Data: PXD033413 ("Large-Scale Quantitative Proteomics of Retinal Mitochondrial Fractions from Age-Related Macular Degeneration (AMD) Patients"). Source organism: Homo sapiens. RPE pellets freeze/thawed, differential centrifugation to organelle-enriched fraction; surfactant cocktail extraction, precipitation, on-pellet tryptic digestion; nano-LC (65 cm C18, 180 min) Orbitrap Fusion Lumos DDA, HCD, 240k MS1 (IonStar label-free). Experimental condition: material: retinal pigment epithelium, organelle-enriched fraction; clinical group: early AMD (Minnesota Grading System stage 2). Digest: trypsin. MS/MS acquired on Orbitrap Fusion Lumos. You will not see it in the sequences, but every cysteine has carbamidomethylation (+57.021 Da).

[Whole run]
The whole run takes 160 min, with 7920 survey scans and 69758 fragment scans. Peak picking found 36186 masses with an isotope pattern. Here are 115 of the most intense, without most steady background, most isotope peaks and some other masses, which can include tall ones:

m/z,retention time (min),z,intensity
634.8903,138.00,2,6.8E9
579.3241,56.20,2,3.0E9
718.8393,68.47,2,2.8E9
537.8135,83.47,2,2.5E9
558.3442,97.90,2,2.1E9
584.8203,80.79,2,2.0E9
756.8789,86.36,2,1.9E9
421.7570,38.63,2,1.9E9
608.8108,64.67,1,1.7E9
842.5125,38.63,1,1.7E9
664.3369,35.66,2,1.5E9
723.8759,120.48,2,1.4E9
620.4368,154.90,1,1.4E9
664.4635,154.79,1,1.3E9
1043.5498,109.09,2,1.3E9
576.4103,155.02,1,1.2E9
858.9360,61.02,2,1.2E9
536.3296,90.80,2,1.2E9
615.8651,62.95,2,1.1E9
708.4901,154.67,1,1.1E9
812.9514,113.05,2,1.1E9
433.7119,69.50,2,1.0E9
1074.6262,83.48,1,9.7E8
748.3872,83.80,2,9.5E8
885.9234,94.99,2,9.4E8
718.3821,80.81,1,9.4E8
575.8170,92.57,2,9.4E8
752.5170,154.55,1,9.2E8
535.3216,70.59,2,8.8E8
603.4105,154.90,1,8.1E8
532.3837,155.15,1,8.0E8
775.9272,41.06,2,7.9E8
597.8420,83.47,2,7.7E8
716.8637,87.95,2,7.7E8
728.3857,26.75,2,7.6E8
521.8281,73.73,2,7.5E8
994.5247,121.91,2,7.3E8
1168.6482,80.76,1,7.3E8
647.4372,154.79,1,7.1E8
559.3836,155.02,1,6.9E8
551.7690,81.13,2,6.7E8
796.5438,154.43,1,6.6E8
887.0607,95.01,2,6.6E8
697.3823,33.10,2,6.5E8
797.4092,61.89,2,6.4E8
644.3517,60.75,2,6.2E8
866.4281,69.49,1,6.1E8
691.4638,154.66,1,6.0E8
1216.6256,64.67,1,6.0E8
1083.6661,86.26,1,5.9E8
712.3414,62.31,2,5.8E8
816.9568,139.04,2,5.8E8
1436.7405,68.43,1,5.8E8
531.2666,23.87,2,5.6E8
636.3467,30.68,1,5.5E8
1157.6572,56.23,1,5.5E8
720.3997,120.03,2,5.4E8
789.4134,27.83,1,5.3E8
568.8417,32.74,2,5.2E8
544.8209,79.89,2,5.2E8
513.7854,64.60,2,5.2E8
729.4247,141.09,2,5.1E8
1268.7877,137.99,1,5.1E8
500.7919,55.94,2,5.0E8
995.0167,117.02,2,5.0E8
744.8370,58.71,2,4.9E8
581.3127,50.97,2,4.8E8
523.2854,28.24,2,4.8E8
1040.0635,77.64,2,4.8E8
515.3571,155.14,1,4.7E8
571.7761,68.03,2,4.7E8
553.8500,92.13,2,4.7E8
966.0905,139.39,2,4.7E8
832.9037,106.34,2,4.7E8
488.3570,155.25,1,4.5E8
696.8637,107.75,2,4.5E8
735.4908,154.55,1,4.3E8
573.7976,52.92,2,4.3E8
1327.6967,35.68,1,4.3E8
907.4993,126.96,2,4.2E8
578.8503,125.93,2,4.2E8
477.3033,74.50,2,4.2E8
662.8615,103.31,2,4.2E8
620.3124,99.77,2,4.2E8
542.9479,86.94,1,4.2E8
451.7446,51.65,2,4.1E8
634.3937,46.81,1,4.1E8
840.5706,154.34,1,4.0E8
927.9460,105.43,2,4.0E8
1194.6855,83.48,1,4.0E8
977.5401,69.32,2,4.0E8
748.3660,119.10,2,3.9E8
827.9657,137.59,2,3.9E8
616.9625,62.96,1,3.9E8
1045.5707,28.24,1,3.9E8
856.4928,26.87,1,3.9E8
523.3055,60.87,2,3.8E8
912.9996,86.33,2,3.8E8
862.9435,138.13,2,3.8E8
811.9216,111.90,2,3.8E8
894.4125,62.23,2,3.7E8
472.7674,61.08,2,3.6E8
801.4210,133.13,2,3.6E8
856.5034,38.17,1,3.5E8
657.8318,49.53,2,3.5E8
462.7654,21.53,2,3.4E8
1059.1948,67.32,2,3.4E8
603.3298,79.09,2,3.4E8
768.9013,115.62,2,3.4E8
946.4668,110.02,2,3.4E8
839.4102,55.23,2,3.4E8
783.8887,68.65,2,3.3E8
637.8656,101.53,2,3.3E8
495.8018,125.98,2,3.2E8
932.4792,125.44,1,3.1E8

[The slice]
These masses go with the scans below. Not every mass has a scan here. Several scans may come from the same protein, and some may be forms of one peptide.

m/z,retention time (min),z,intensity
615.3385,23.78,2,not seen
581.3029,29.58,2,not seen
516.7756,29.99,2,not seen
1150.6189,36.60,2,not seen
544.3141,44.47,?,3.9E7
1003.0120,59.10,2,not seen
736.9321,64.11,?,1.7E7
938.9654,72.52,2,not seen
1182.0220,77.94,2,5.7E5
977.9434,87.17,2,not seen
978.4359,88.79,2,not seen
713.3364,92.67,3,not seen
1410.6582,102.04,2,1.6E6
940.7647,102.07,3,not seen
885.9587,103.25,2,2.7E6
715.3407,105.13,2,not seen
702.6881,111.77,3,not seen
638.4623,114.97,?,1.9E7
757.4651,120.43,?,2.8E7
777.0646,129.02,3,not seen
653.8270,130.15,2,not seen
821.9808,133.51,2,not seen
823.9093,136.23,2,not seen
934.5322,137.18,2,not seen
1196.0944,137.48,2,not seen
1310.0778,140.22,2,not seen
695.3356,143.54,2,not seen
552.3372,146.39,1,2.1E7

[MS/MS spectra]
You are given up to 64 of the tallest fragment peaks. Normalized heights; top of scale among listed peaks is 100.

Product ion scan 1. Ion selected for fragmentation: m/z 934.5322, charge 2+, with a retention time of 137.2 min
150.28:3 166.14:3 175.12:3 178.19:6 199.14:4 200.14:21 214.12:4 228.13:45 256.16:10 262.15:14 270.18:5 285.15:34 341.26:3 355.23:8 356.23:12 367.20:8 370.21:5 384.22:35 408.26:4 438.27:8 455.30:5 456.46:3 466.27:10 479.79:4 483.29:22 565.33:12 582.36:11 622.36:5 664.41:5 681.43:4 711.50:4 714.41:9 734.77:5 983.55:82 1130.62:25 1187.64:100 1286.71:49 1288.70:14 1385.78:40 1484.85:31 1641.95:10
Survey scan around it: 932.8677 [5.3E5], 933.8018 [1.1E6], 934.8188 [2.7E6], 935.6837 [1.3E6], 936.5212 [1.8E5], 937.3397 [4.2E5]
Call: NIGVVVVGFPATPIIESR
Certainty: 0.99
Lower-ranked matches: n/a
Peaks accounted for: 175.12 -> y1, 199.14 -> VV internal, 200.14 -> a2, 228.13 -> b2, 256.16 -> GVV internal, 262.15 -> y2, 270.18 -> IGV internal, 285.15 -> b3, 355.23 -> GVVV internal, 356.23 -> a4, 367.20 -> b4-NH3, 384.22 -> b4, 455.30 -> a5, 466.27 -> b5-NH3, 483.29 -> b5, 565.33 -> b6-NH3, 582.36 -> b6, 681.43 -> b7, 714.41 -> y6, 983.55 -> y9, 1130.62 -> y10, 1187.64 -> y11, 1286.71 -> y12, 1385.78 -> y13, 1484.85 -> y14

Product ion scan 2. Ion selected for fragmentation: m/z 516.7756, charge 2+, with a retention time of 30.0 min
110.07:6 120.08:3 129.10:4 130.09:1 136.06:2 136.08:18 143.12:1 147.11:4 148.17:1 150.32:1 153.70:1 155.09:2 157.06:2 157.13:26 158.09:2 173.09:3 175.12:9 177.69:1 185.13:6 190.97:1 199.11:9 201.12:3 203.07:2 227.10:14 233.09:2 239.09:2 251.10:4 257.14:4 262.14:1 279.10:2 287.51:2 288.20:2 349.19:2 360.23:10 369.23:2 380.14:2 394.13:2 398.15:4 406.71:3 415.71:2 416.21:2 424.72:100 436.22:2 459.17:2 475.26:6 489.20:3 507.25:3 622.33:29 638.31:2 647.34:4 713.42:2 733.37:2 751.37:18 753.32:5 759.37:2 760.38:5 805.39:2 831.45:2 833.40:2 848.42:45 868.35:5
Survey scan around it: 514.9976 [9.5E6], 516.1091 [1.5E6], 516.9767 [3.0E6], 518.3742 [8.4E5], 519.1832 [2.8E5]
Call: ALPEFDGKR
Certainty: 0.99
Lower-ranked matches: n/a
Peaks accounted for: 120.08 -> immonium F, 157.13 -> a2, 158.09 -> y1-NH3, 175.12 -> y1, 185.13 -> b2, 199.11 -> PE-CO internal, 227.10 -> PE internal, 360.23 -> y3, 415.71 -> y7-H2O(2+), 416.21 -> y7-NH3(2+), 424.72 -> y7(2+), 475.26 -> y4, 489.20 -> PEFD internal, 622.33 -> y5, 751.37 -> y6, 848.42 -> y7

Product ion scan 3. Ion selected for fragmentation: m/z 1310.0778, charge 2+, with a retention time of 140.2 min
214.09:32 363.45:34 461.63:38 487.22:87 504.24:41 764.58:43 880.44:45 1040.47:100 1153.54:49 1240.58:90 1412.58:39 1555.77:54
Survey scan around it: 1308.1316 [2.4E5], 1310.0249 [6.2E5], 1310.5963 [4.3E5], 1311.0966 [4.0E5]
Call: (pyro)-QFLDCSTTQSDLSLCEGFSEALK
Certainty: 0.60
Lower-ranked matches: n/a
Peaks accounted for: 487.22 -> b4, 880.44 -> y8, 1040.47 -> y9, 1153.54 -> y10, 1240.58 -> y11

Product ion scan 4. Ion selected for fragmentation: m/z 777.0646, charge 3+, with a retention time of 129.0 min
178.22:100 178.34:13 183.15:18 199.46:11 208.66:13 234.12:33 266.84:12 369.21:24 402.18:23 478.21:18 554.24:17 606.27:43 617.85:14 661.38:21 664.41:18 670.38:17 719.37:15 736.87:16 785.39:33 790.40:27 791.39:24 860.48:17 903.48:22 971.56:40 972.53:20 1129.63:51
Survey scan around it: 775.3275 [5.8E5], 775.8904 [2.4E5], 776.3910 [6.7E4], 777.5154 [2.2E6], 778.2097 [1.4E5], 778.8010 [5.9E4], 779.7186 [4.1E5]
Call: NFSAIINPPQACILAIGASEDK
Certainty: 0.90
Lower-ranked matches: n/a
Peaks accounted for: 234.12 -> a2, 402.18 -> b4-H2O, 478.21 -> y4, 554.24 -> PPQAC internal, 606.27 -> y6, 719.37 -> y7, 736.87 -> y14(2+), 785.39 -> y15(2+), 790.40 -> y8, 903.48 -> y9

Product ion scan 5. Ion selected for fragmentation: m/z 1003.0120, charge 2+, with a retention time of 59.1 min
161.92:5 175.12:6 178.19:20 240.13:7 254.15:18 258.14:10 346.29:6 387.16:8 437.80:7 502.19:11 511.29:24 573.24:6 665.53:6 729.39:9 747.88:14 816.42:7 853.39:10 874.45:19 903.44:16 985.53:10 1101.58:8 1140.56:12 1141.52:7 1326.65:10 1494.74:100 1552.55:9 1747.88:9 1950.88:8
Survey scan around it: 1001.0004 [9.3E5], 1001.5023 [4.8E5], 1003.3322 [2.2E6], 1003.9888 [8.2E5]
Call: KEPGVPASVSTVSYGELER
Certainty: 0.90
Lower-ranked matches: n/a
Peaks accounted for: 175.12 -> y1, 240.13 -> b2-H2O, 254.15 -> PGV internal, 258.14 -> b2, 511.29 -> b5, 747.88 -> y14(2+), 853.39 -> y7, 874.45 -> y17(2+), 1140.56 -> y10, 1326.65 -> y12, 1494.74 -> y14, 1747.88 -> y17

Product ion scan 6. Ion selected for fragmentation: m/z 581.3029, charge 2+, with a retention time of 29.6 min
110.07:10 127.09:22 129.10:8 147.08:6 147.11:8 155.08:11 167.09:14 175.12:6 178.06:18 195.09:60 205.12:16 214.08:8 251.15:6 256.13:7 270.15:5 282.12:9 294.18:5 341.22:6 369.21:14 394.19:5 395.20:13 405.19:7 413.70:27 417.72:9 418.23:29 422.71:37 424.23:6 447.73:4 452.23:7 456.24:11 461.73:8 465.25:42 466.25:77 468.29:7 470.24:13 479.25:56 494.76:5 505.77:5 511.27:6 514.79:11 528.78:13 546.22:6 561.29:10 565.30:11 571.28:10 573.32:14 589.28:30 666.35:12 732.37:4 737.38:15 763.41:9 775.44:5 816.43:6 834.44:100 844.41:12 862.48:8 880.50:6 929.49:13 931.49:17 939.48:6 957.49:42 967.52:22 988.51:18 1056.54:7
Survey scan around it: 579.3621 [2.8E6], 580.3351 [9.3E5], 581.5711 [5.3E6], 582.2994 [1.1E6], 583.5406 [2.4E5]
Call: GHSGLHPTGLVS
Certainty: 0.99
Lower-ranked matches: n/a
Peaks accounted for: 110.07 -> immonium H, 167.09 -> a2, 195.09 -> b2, 205.12 -> y2, 251.15 -> LH internal, 256.13 -> PTG internal, 282.12 -> b3, 369.21 -> PTGL internal, 394.19 -> b8(2+), 395.20 -> HSGL internal, 413.70 -> b9-H2O(2+), 422.71 -> b9(2+), 424.23 -> a5, 452.23 -> b5, 470.24 -> b10-H2O(2+), 479.25 -> b10(2+), 528.78 -> b11(2+), 561.29 -> a6, 571.28 -> b6-H2O, 573.32 -> y6, 589.28 -> b6, 844.41 -> b9, 862.48 -> y9-H2O, 880.50 -> y9, 929.49 -> a10, 939.48 -> b10-H2O, 957.49 -> b10, 967.52 -> y10
Further peaks fit a co-eluting peptide: SSGPPATFPSSK, 2+, precursor 581.79. Ions: 147.11 -> y1, 418.23 -> y4, 565.30 -> y5, 666.35 -> y6, 737.38 -> y7, 834.44 -> y8, 931.49 -> y9, 988.51 -> y10

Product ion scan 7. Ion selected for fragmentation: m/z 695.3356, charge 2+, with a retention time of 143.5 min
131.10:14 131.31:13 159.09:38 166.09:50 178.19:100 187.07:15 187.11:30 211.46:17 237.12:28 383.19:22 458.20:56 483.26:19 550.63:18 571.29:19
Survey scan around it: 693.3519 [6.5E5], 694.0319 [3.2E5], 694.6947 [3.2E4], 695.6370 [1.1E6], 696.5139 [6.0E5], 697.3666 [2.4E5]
Call: DVWGIEGPIDAAF
Certainty: 0.90
Lower-ranked matches: n/a
Peaks accounted for: 159.09 -> immonium W, 166.09 -> y1, 187.07 -> EG internal, 187.11 -> a2, 237.12 -> y2, 383.19 -> GPID internal, 458.20 -> b4, 571.29 -> b5

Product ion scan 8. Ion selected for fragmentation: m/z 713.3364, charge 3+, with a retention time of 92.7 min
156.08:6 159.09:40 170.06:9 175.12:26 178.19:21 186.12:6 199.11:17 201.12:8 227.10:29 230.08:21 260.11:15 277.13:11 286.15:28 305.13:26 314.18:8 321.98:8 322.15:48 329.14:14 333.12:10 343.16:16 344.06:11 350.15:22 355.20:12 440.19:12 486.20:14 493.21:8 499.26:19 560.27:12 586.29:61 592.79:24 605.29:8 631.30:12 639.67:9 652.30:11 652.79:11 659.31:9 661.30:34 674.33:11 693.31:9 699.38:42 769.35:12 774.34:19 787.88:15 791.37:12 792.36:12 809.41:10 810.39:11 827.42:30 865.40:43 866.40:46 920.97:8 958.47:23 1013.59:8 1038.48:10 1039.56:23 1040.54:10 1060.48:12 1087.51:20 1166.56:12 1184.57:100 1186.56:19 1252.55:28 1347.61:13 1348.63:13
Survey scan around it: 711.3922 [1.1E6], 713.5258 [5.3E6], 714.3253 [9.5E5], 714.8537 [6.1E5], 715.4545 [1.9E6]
Call: WYLDNVYPEMQISGSHAK
Certainty: 0.99
Lower-ranked matches: n/a
Peaks accounted for: 159.09 -> immonium W, 201.12 -> y2-NH3, 322.15 -> a2, 329.14 -> DNV internal, 343.16 -> LDN internal, 350.15 -> b2, 355.20 -> y3, 486.20 -> PEMQ internal, 499.26 -> y5, 586.29 -> y6, 592.79 -> y11(2+), 674.33 -> y12(2+), 699.38 -> y7, 774.34 -> b6-NH3, 791.37 -> b6, 958.47 -> y9, 1087.51 -> y10, 1166.56 -> y11-H2O, 1184.57 -> y11

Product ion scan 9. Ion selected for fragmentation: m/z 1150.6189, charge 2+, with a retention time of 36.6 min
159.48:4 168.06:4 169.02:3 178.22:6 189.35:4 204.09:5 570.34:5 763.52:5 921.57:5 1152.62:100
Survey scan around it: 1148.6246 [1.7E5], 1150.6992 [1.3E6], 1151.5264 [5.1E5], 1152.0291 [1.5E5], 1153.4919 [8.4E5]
Call: RSPAWRGLSHRPLSSEPPAAK
Certainty: 0.60
Lower-ranked matches: n/a
Peaks accounted for: 1152.62 -> y11

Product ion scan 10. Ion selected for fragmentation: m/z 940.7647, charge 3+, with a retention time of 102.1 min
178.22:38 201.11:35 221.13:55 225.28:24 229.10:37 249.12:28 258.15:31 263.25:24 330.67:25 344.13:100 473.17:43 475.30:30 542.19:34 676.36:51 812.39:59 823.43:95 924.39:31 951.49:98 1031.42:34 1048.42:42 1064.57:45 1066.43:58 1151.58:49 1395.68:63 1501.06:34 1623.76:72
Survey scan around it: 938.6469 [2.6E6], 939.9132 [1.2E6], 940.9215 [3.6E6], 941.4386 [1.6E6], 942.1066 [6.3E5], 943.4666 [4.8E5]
Call: TFTTNDSDTTIPMDESLQFNSSLQK
Certainty: 0.90
Lower-ranked matches: n/a
Peaks accounted for: 201.11 -> PM-CO internal, 221.13 -> a2, 229.10 -> PM internal, 249.12 -> b2, 258.15 -> y2-NH3, 344.13 -> PMD internal, 473.17 -> PMDE internal, 676.36 -> y6, 812.39 -> y14(2+), 823.43 -> y7, 951.49 -> y8, 1064.57 -> y9, 1066.43 -> b10-H2O, 1395.68 -> y12, 1623.76 -> y14

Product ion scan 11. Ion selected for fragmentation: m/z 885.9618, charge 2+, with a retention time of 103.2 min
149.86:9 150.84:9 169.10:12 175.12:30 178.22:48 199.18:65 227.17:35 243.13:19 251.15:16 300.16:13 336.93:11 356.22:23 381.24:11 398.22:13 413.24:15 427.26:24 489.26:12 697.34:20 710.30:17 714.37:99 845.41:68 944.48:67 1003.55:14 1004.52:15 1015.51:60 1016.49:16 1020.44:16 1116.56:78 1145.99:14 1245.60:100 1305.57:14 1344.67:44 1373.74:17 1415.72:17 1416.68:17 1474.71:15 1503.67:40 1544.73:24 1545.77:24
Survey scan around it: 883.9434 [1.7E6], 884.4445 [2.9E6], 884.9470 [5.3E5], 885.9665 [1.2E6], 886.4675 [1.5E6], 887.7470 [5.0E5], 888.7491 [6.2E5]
Call: LIEAVETAVMPQWQR
Certainty: 0.99
Lower-ranked matches: n/a
Peaks accounted for: 175.12 -> y1, 199.18 -> a2, 227.17 -> b2, 243.13 -> IE internal, 300.16 -> EAV internal, 356.22 -> b3, 413.24 -> IEAV internal, 427.26 -> b4, 489.26 -> y3, 697.34 -> y5-NH3, 714.37 -> y5, 845.41 -> y6, 944.48 -> y7, 1015.51 -> y8, 1116.56 -> y9, 1245.60 -> y10, 1344.67 -> y11, 1415.72 -> y12

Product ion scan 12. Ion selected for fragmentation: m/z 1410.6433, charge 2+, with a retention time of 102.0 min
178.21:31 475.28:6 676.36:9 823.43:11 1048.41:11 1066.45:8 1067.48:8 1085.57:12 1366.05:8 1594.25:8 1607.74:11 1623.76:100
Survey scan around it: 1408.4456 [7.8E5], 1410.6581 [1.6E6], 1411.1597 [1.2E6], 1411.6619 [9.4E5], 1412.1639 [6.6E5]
Same neutral mass as scan 10, at another charge and at about the same time. Recurring here: scan 10's y6, y7 and y14.
Call: TFTTNDSDTTIPMDESLQFNSSLQK
Certainty: 0.60
Lower-ranked matches: n/a
Peaks accounted for: 475.28 -> y4, 676.36 -> y6, 823.43 -> y7, 1066.45 -> b10-H2O, 1623.76 -> y14

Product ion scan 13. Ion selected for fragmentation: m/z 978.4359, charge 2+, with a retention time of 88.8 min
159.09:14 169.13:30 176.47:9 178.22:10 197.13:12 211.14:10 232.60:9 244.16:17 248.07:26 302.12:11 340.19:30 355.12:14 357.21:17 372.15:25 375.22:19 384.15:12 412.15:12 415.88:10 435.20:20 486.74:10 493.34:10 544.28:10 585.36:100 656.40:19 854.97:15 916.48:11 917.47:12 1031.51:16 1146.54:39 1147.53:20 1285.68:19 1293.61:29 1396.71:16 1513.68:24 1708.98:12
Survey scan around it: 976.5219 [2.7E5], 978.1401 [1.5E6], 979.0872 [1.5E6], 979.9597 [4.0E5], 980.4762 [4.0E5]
Call: AANDAGYFN(deam)DEMAPIEVK
Certainty: 0.99
Lower-ranked matches: n/a
Peaks accounted for: 211.14 -> PI internal, 340.19 -> PIE internal, 355.12 -> b4-NH3, 357.21 -> y3-H2O, 372.15 -> b4, 375.22 -> y3, 585.36 -> y5, 656.40 -> y6, 916.48 -> y8, 1031.51 -> y9, 1146.54 -> y10, 1293.61 -> y11, 1513.68 -> y13

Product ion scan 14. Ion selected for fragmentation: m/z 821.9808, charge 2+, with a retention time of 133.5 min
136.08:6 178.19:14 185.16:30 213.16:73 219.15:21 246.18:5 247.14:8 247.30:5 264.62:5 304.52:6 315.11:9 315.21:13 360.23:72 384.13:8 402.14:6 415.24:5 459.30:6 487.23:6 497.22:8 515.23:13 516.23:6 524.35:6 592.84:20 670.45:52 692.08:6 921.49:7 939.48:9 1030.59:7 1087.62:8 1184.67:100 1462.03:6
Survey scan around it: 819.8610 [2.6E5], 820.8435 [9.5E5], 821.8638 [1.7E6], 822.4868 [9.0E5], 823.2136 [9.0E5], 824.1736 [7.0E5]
Call: IVFVPGCSIPLTIVK
Certainty: 0.99
Lower-ranked matches: n/a
Peaks accounted for: 185.16 -> a2, 213.16 -> b2, 219.15 -> VF-CO internal, 246.18 -> y2, 247.14 -> VF internal, 315.11 -> PGC internal, 360.23 -> b3, 402.14 -> PGCS internal, 459.30 -> b4, 592.84 -> y11(2+), 670.45 -> y6, 1030.59 -> y9, 1087.62 -> y10, 1184.67 -> y11

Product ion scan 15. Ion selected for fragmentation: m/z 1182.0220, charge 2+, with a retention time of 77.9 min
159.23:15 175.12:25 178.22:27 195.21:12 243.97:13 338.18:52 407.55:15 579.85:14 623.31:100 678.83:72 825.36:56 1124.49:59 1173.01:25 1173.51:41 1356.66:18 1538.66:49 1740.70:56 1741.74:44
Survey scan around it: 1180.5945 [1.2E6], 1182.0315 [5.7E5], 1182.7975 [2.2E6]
Call: DIYNQEEDLRFDSDVGEYR
Certainty: 0.90
Lower-ranked matches: n/a
Peaks accounted for: 175.12 -> y1, 338.18 -> y2, 623.31 -> y5, 678.83 -> y11(2+), 825.36 -> y7, 1124.49 -> y18(2+), 1173.01 -> precursor-H2O(2+), 1173.51 -> precursor-NH3(2+), 1356.66 -> y11, 1538.66 -> b12, 1740.70 -> b14

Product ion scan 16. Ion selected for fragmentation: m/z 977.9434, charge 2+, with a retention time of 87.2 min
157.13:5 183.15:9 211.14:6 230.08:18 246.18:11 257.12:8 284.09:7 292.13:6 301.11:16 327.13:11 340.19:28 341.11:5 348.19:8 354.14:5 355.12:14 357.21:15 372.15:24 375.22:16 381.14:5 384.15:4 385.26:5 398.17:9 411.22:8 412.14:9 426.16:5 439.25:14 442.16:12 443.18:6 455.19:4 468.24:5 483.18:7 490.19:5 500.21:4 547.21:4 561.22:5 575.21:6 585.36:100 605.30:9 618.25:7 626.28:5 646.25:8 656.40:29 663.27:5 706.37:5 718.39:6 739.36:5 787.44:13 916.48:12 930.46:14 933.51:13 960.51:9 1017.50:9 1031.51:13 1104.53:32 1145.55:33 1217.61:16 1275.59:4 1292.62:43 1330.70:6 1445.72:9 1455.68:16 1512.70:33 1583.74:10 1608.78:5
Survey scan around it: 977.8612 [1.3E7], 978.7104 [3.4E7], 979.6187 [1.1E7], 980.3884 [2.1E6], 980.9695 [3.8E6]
Against scan 13, this peptide measures about 0.98 Da lighter. Recurring here: that scan's b4, y3, y5, y6, y8 and y9. Moved by the same mass: scan 13's y10 to 1145.55, y11 to 1292.62, y13 to 1512.70.
Call: AANDAGYFNDEMAPIEVK
Certainty: 0.99
Lower-ranked matches: n/a
Peaks accounted for: 183.15 -> PI-CO internal, 211.14 -> PI internal, 230.08 -> ND internal, 246.18 -> y2, 257.12 -> b3, 292.13 -> AGY internal, 301.11 -> AND internal, 340.19 -> PIE internal, 354.14 -> b4-H2O, 355.12 -> b4-NH3, 357.21 -> y3-H2O, 372.15 -> b4, 375.22 -> y3, 411.22 -> APIE internal, 426.16 -> b5-NH3, 439.25 -> PIEV internal, 443.18 -> b5, 483.18 -> b6-NH3, 500.21 -> b6, 585.36 -> y5, 646.25 -> b7-NH3, 656.40 -> y6, 663.27 -> b7, 787.44 -> y7, 916.48 -> y8, 1031.51 -> y9, 1145.55 -> y10, 1275.59 -> y11-NH3, 1292.62 -> y11, 1455.68 -> y12, 1512.70 -> y13, 1583.74 -> y14

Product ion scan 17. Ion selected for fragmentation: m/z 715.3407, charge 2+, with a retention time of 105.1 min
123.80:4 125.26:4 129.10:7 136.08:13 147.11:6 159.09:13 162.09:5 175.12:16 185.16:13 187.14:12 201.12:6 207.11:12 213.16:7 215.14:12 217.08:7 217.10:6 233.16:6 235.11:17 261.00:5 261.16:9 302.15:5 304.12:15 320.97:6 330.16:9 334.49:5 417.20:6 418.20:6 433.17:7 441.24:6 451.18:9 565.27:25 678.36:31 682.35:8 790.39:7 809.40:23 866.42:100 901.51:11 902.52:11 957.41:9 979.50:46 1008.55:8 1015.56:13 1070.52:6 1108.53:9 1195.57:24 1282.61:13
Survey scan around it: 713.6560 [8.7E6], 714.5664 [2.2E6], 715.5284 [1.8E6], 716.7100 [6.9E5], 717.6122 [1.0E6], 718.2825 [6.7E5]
Call: FSSELGMIFNER
Certainty: 0.99
Lower-ranked matches: n/a
Peaks accounted for: 175.12 -> y1, 207.11 -> a2, 217.10 -> b2-H2O, 233.16 -> IF-CO internal, 235.11 -> b2, 261.16 -> IF internal, 302.15 -> LGM internal, 304.12 -> b3-H2O, 330.16 -> SEL internal, 418.20 -> y3, 433.17 -> b4-H2O, 451.18 -> b4, 565.27 -> y4, 678.36 -> y5, 809.40 -> y6, 866.42 -> y7, 979.50 -> y8, 1195.57 -> y10, 1282.61 -> y11

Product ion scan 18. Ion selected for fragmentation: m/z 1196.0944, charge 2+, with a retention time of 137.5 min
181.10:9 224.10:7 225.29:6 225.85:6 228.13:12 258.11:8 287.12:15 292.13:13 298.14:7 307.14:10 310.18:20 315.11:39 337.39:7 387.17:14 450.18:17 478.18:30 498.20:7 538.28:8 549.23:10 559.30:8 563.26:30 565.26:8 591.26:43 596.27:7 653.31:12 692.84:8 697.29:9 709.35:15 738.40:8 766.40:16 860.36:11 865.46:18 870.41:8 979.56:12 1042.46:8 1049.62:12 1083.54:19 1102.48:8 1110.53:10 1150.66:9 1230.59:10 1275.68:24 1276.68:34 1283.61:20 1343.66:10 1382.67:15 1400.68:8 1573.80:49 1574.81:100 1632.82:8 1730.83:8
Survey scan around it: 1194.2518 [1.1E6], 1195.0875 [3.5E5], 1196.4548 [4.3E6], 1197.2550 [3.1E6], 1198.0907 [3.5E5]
Call: VQPGCYLPSNPEAIVLDIDYK
Certainty: 0.90
Lower-ranked matches: n/a
Peaks accounted for: 228.13 -> b2, 310.18 -> y2, 538.28 -> y4, 653.31 -> y5, 766.40 -> y6, 865.46 -> y7, 1275.68 -> y11, 1276.68 -> y11 iso1, 1573.80 -> y14
Further peaks fit a co-eluting peptide: YQQELEEEIKELYENFCK, 2+, precursor 1196.55. Ions: 292.13 -> b2, 307.14 -> y2, 549.23 -> b4, 697.29 -> y5, 860.36 -> y6, 1102.48 -> y8, 1343.66 -> y10

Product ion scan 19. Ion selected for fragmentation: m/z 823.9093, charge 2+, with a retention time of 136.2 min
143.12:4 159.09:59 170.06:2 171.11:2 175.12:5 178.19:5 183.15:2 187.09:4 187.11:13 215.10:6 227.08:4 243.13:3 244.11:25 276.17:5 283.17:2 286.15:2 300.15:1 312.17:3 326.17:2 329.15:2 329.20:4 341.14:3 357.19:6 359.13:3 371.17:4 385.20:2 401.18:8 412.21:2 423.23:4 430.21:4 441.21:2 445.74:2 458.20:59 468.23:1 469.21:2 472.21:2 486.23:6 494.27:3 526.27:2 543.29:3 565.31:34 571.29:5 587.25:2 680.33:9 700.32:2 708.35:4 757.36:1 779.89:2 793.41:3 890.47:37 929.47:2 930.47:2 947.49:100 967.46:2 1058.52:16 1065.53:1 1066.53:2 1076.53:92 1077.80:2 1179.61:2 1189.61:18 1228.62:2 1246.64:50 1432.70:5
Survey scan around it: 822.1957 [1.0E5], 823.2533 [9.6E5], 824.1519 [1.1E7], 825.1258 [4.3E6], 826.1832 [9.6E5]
Compared with scan 7, this peptide measures about 257.15 Da heavier. Recurring here: that scan's b4 and b5. Moved by the same mass: scan 7's y1 to 423.23 (y3 here), y2 to 494.27 (y4 here).
Call: DVWGIEGPIDAAFTR
Certainty: 0.99
Lower-ranked matches: n/a
Peaks accounted for: 143.12 -> GI-CO internal, 159.09 -> immonium W, 171.11 -> GI internal, 175.12 -> y1, 187.11 -> a2, 215.10 -> b2, 243.13 -> IE internal, 244.11 -> WG internal, 276.17 -> y2, 286.15 -> VW internal, 300.15 -> GIE internal, 326.17 -> PID internal, 357.19 -> WGI internal, 401.18 -> b3, 423.23 -> y3, 430.21 -> a4, 458.20 -> b4, 486.23 -> WGIE internal, 494.27 -> y4, 543.29 -> a5, 565.31 -> y5, 571.29 -> b5, 680.33 -> y6, 700.32 -> b6, 708.35 -> y13-NH3(2+), 793.41 -> y7, 890.47 -> y8, 930.47 -> y9-NH3, 947.49 -> y9, 1058.52 -> y10-H2O, 1076.53 -> y10, 1189.61 -> y11, 1228.62 -> y12-H2O, 1246.64 -> y12

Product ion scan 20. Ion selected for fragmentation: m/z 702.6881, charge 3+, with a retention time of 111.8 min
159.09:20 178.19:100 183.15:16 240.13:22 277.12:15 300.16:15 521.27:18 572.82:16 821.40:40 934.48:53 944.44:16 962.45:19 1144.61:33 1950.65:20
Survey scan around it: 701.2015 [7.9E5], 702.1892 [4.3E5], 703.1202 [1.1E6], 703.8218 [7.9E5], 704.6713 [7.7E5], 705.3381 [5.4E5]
Call: EAVEKEFEPLLNWMKDK
Certainty: 0.90
Lower-ranked matches: n/a
Peaks accounted for: 159.09 -> immonium W, 277.12 -> EF internal, 300.16 -> b3, 521.27 -> y4, 572.82 -> y9(2+), 821.40 -> y6, 934.48 -> y7, 944.44 -> b8-H2O, 962.45 -> b8, 1144.61 -> y9

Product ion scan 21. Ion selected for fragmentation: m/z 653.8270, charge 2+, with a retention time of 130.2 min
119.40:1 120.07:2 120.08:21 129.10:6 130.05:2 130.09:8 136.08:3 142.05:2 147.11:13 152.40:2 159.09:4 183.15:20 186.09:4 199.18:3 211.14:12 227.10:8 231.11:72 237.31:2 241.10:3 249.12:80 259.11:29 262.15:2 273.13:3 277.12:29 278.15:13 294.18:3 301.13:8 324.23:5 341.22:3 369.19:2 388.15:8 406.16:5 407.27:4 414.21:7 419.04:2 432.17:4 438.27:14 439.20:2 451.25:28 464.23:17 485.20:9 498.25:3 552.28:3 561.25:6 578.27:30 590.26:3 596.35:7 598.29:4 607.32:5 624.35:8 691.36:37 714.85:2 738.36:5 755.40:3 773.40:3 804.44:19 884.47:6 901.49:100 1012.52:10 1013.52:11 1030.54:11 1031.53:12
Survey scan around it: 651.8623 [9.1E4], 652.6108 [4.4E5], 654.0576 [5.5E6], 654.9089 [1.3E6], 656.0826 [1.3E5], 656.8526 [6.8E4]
Call: EFEPLLNWMK
Certainty: 0.99
Lower-ranked matches: n/a
Peaks accounted for: 120.08 -> immonium F, 129.10 -> y1-H2O, 130.09 -> y1-NH3, 147.11 -> y1, 159.09 -> immonium W, 183.15 -> PL-CO internal, 211.14 -> PL internal, 227.10 -> EP internal, 249.12 -> a2, 259.11 -> b2-H2O, 273.13 -> NW-CO internal, 277.12 -> b2, 278.15 -> y2, 301.13 -> NW internal, 324.23 -> PLL internal, 341.22 -> LLN internal, 388.15 -> b3-H2O, 406.16 -> b3, 414.21 -> LNW internal, 432.17 -> NWM internal, 438.27 -> PLLN internal, 451.25 -> y7(2+), 464.23 -> y3, 485.20 -> b4-H2O, 561.25 -> y4-NH3, 578.27 -> y4, 598.29 -> b5-H2O, 624.35 -> PLLNW internal, 691.36 -> y5, 804.44 -> y6, 884.47 -> y7-NH3, 901.49 -> y7, 1012.52 -> y8-H2O, 1013.52 -> y8-H2O iso1, 1030.54 -> y8

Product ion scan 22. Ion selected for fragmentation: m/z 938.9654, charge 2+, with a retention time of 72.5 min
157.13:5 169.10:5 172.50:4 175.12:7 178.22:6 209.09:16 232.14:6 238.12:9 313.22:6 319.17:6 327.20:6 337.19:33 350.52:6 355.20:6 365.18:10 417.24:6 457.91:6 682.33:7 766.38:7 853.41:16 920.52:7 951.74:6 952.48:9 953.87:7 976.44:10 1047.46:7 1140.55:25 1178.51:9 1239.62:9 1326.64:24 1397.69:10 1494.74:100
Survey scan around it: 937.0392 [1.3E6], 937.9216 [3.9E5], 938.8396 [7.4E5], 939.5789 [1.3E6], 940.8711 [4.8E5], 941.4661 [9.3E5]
Against scan 5, the neutral mass is about 128.09 Da lighter. The peaks in common include scan 5's y1, y7, y10, y12 and y14.
Call: EPGVPASVSTVSYGELER
Certainty: 0.99
Lower-ranked matches: n/a
Peaks accounted for: 169.10 -> PA internal, 175.12 -> y1, 209.09 -> b2-H2O, 355.20 -> VPAS internal, 365.18 -> b4-H2O, 417.24 -> y3, 766.38 -> y6, 853.41 -> y7, 952.48 -> y8, 1140.55 -> y10, 1239.62 -> y11, 1326.64 -> y12, 1397.69 -> y13, 1494.74 -> y14

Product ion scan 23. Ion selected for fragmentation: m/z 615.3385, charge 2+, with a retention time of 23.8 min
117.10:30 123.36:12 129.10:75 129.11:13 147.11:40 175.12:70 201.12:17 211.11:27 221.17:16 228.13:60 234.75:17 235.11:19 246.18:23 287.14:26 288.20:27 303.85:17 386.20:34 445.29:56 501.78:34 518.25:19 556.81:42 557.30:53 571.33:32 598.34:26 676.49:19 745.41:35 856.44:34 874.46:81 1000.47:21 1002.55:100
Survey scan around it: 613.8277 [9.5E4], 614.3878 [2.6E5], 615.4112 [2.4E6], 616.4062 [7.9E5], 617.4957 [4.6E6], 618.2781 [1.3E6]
Call: VQKEEELQVK
Certainty: 0.99
Lower-ranked matches: n/a
Peaks accounted for: 129.10 -> y1-H2O, 147.11 -> y1, 211.11 -> b2-NH3, 228.13 -> b2, 246.18 -> y2, 386.20 -> QKE internal, 501.78 -> y8(2+), 556.81 -> y9-H2O(2+), 557.30 -> y9-NH3(2+), 745.41 -> y6, 856.44 -> b7, 874.46 -> y7, 1002.55 -> y8

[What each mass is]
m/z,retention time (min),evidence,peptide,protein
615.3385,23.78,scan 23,VQKEEELQVK,BTN2A1
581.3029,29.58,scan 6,GHSGLHPTGLVS,HLA-DRB5
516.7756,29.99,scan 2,ALPEFDGKR,HSP90B1 (or a close relative)
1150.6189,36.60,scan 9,RSPAWRGLSHRPLSSEPPAAK (uncertain),"AARS2, if the peptide is right"
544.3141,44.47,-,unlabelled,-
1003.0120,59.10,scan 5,KEPGVPASVSTVSYGELER,MYH14
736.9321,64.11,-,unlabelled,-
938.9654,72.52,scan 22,EPGVPASVSTVSYGELER,MYH14
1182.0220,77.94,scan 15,DIYNQEEDLRFDSDVGEYR,HLA-DRB5
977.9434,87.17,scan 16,AANDAGYFNDEMAPIEVK,ACAA2
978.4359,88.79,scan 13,AANDAGYFN(deam)DEMAPIEVK,ACAA2
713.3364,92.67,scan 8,WYLDNVYPEMQISGSHAK,GALNT11
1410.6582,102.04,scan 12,TFTTNDSDTTIPMDESLQFNSSLQK (uncertain),"GOSR2, if the peptide is right"
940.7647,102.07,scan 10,TFTTNDSDTTIPMDESLQFNSSLQK,GOSR2
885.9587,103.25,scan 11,LIEAVETAVMPQWQR,AARS2
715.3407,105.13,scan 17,FSSELGMIFNER,GALNT11
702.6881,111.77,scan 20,EAVEKEFEPLLNWMKDK,HSP90B1
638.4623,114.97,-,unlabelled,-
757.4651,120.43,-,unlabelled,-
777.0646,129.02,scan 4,NFSAIINPPQACILAIGASEDK,DLAT
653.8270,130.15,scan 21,EFEPLLNWMK,HSP90B1
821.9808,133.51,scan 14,IVFVPGCSIPLTIVK,RARS1
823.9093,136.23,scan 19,DVWGIEGPIDAAFTR,VTN
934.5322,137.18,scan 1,NIGVVVVGFPATPIIESR,SPTLC2
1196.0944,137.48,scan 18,VQPGCYLPSNPEAIVLDIDYK,PI4KA
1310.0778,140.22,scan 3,(pyro)-QFLDCSTTQSDLSLCEGFSEALK (uncertain),"CHCHD10, if the peptide is right"
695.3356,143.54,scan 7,DVWGIEGPIDAAF,VTN
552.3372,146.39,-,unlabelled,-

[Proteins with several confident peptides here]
- Scans 2, 20 and 21: 3 peptides of Endoplasmin (HSP90B1, P14625). These scans cover residues 579-587 and 609-625 of its 803 residues. 1 of the peptides could also come from a close relative.
- Scans 5 and 22: 2 peptides of Isoform 2 of Myosin-14 (MYH14, Q7Z406-2). These scans cover residues 226-244 of its 2036 residues.
- Scans 6 and 15: 2 peptides of HLA class II histocompatibility antigen, DR beta 5 chain (HLA-DRB5, Q30154). These scans cover residues 59-77 and 255-266 of its 266 residues.
- Scans 7 and 19: 2 peptides of Vitronectin (VTN, P04004). These scans cover residues 198-212 of its 478 residues.
- Scans 8 and 17: 2 peptides of Polypeptide N-acetylgalactosaminyltransferase 11 (GALNT11, Q8NCW6). These scans cover residues 94-105 and 446-463 of its 608 residues.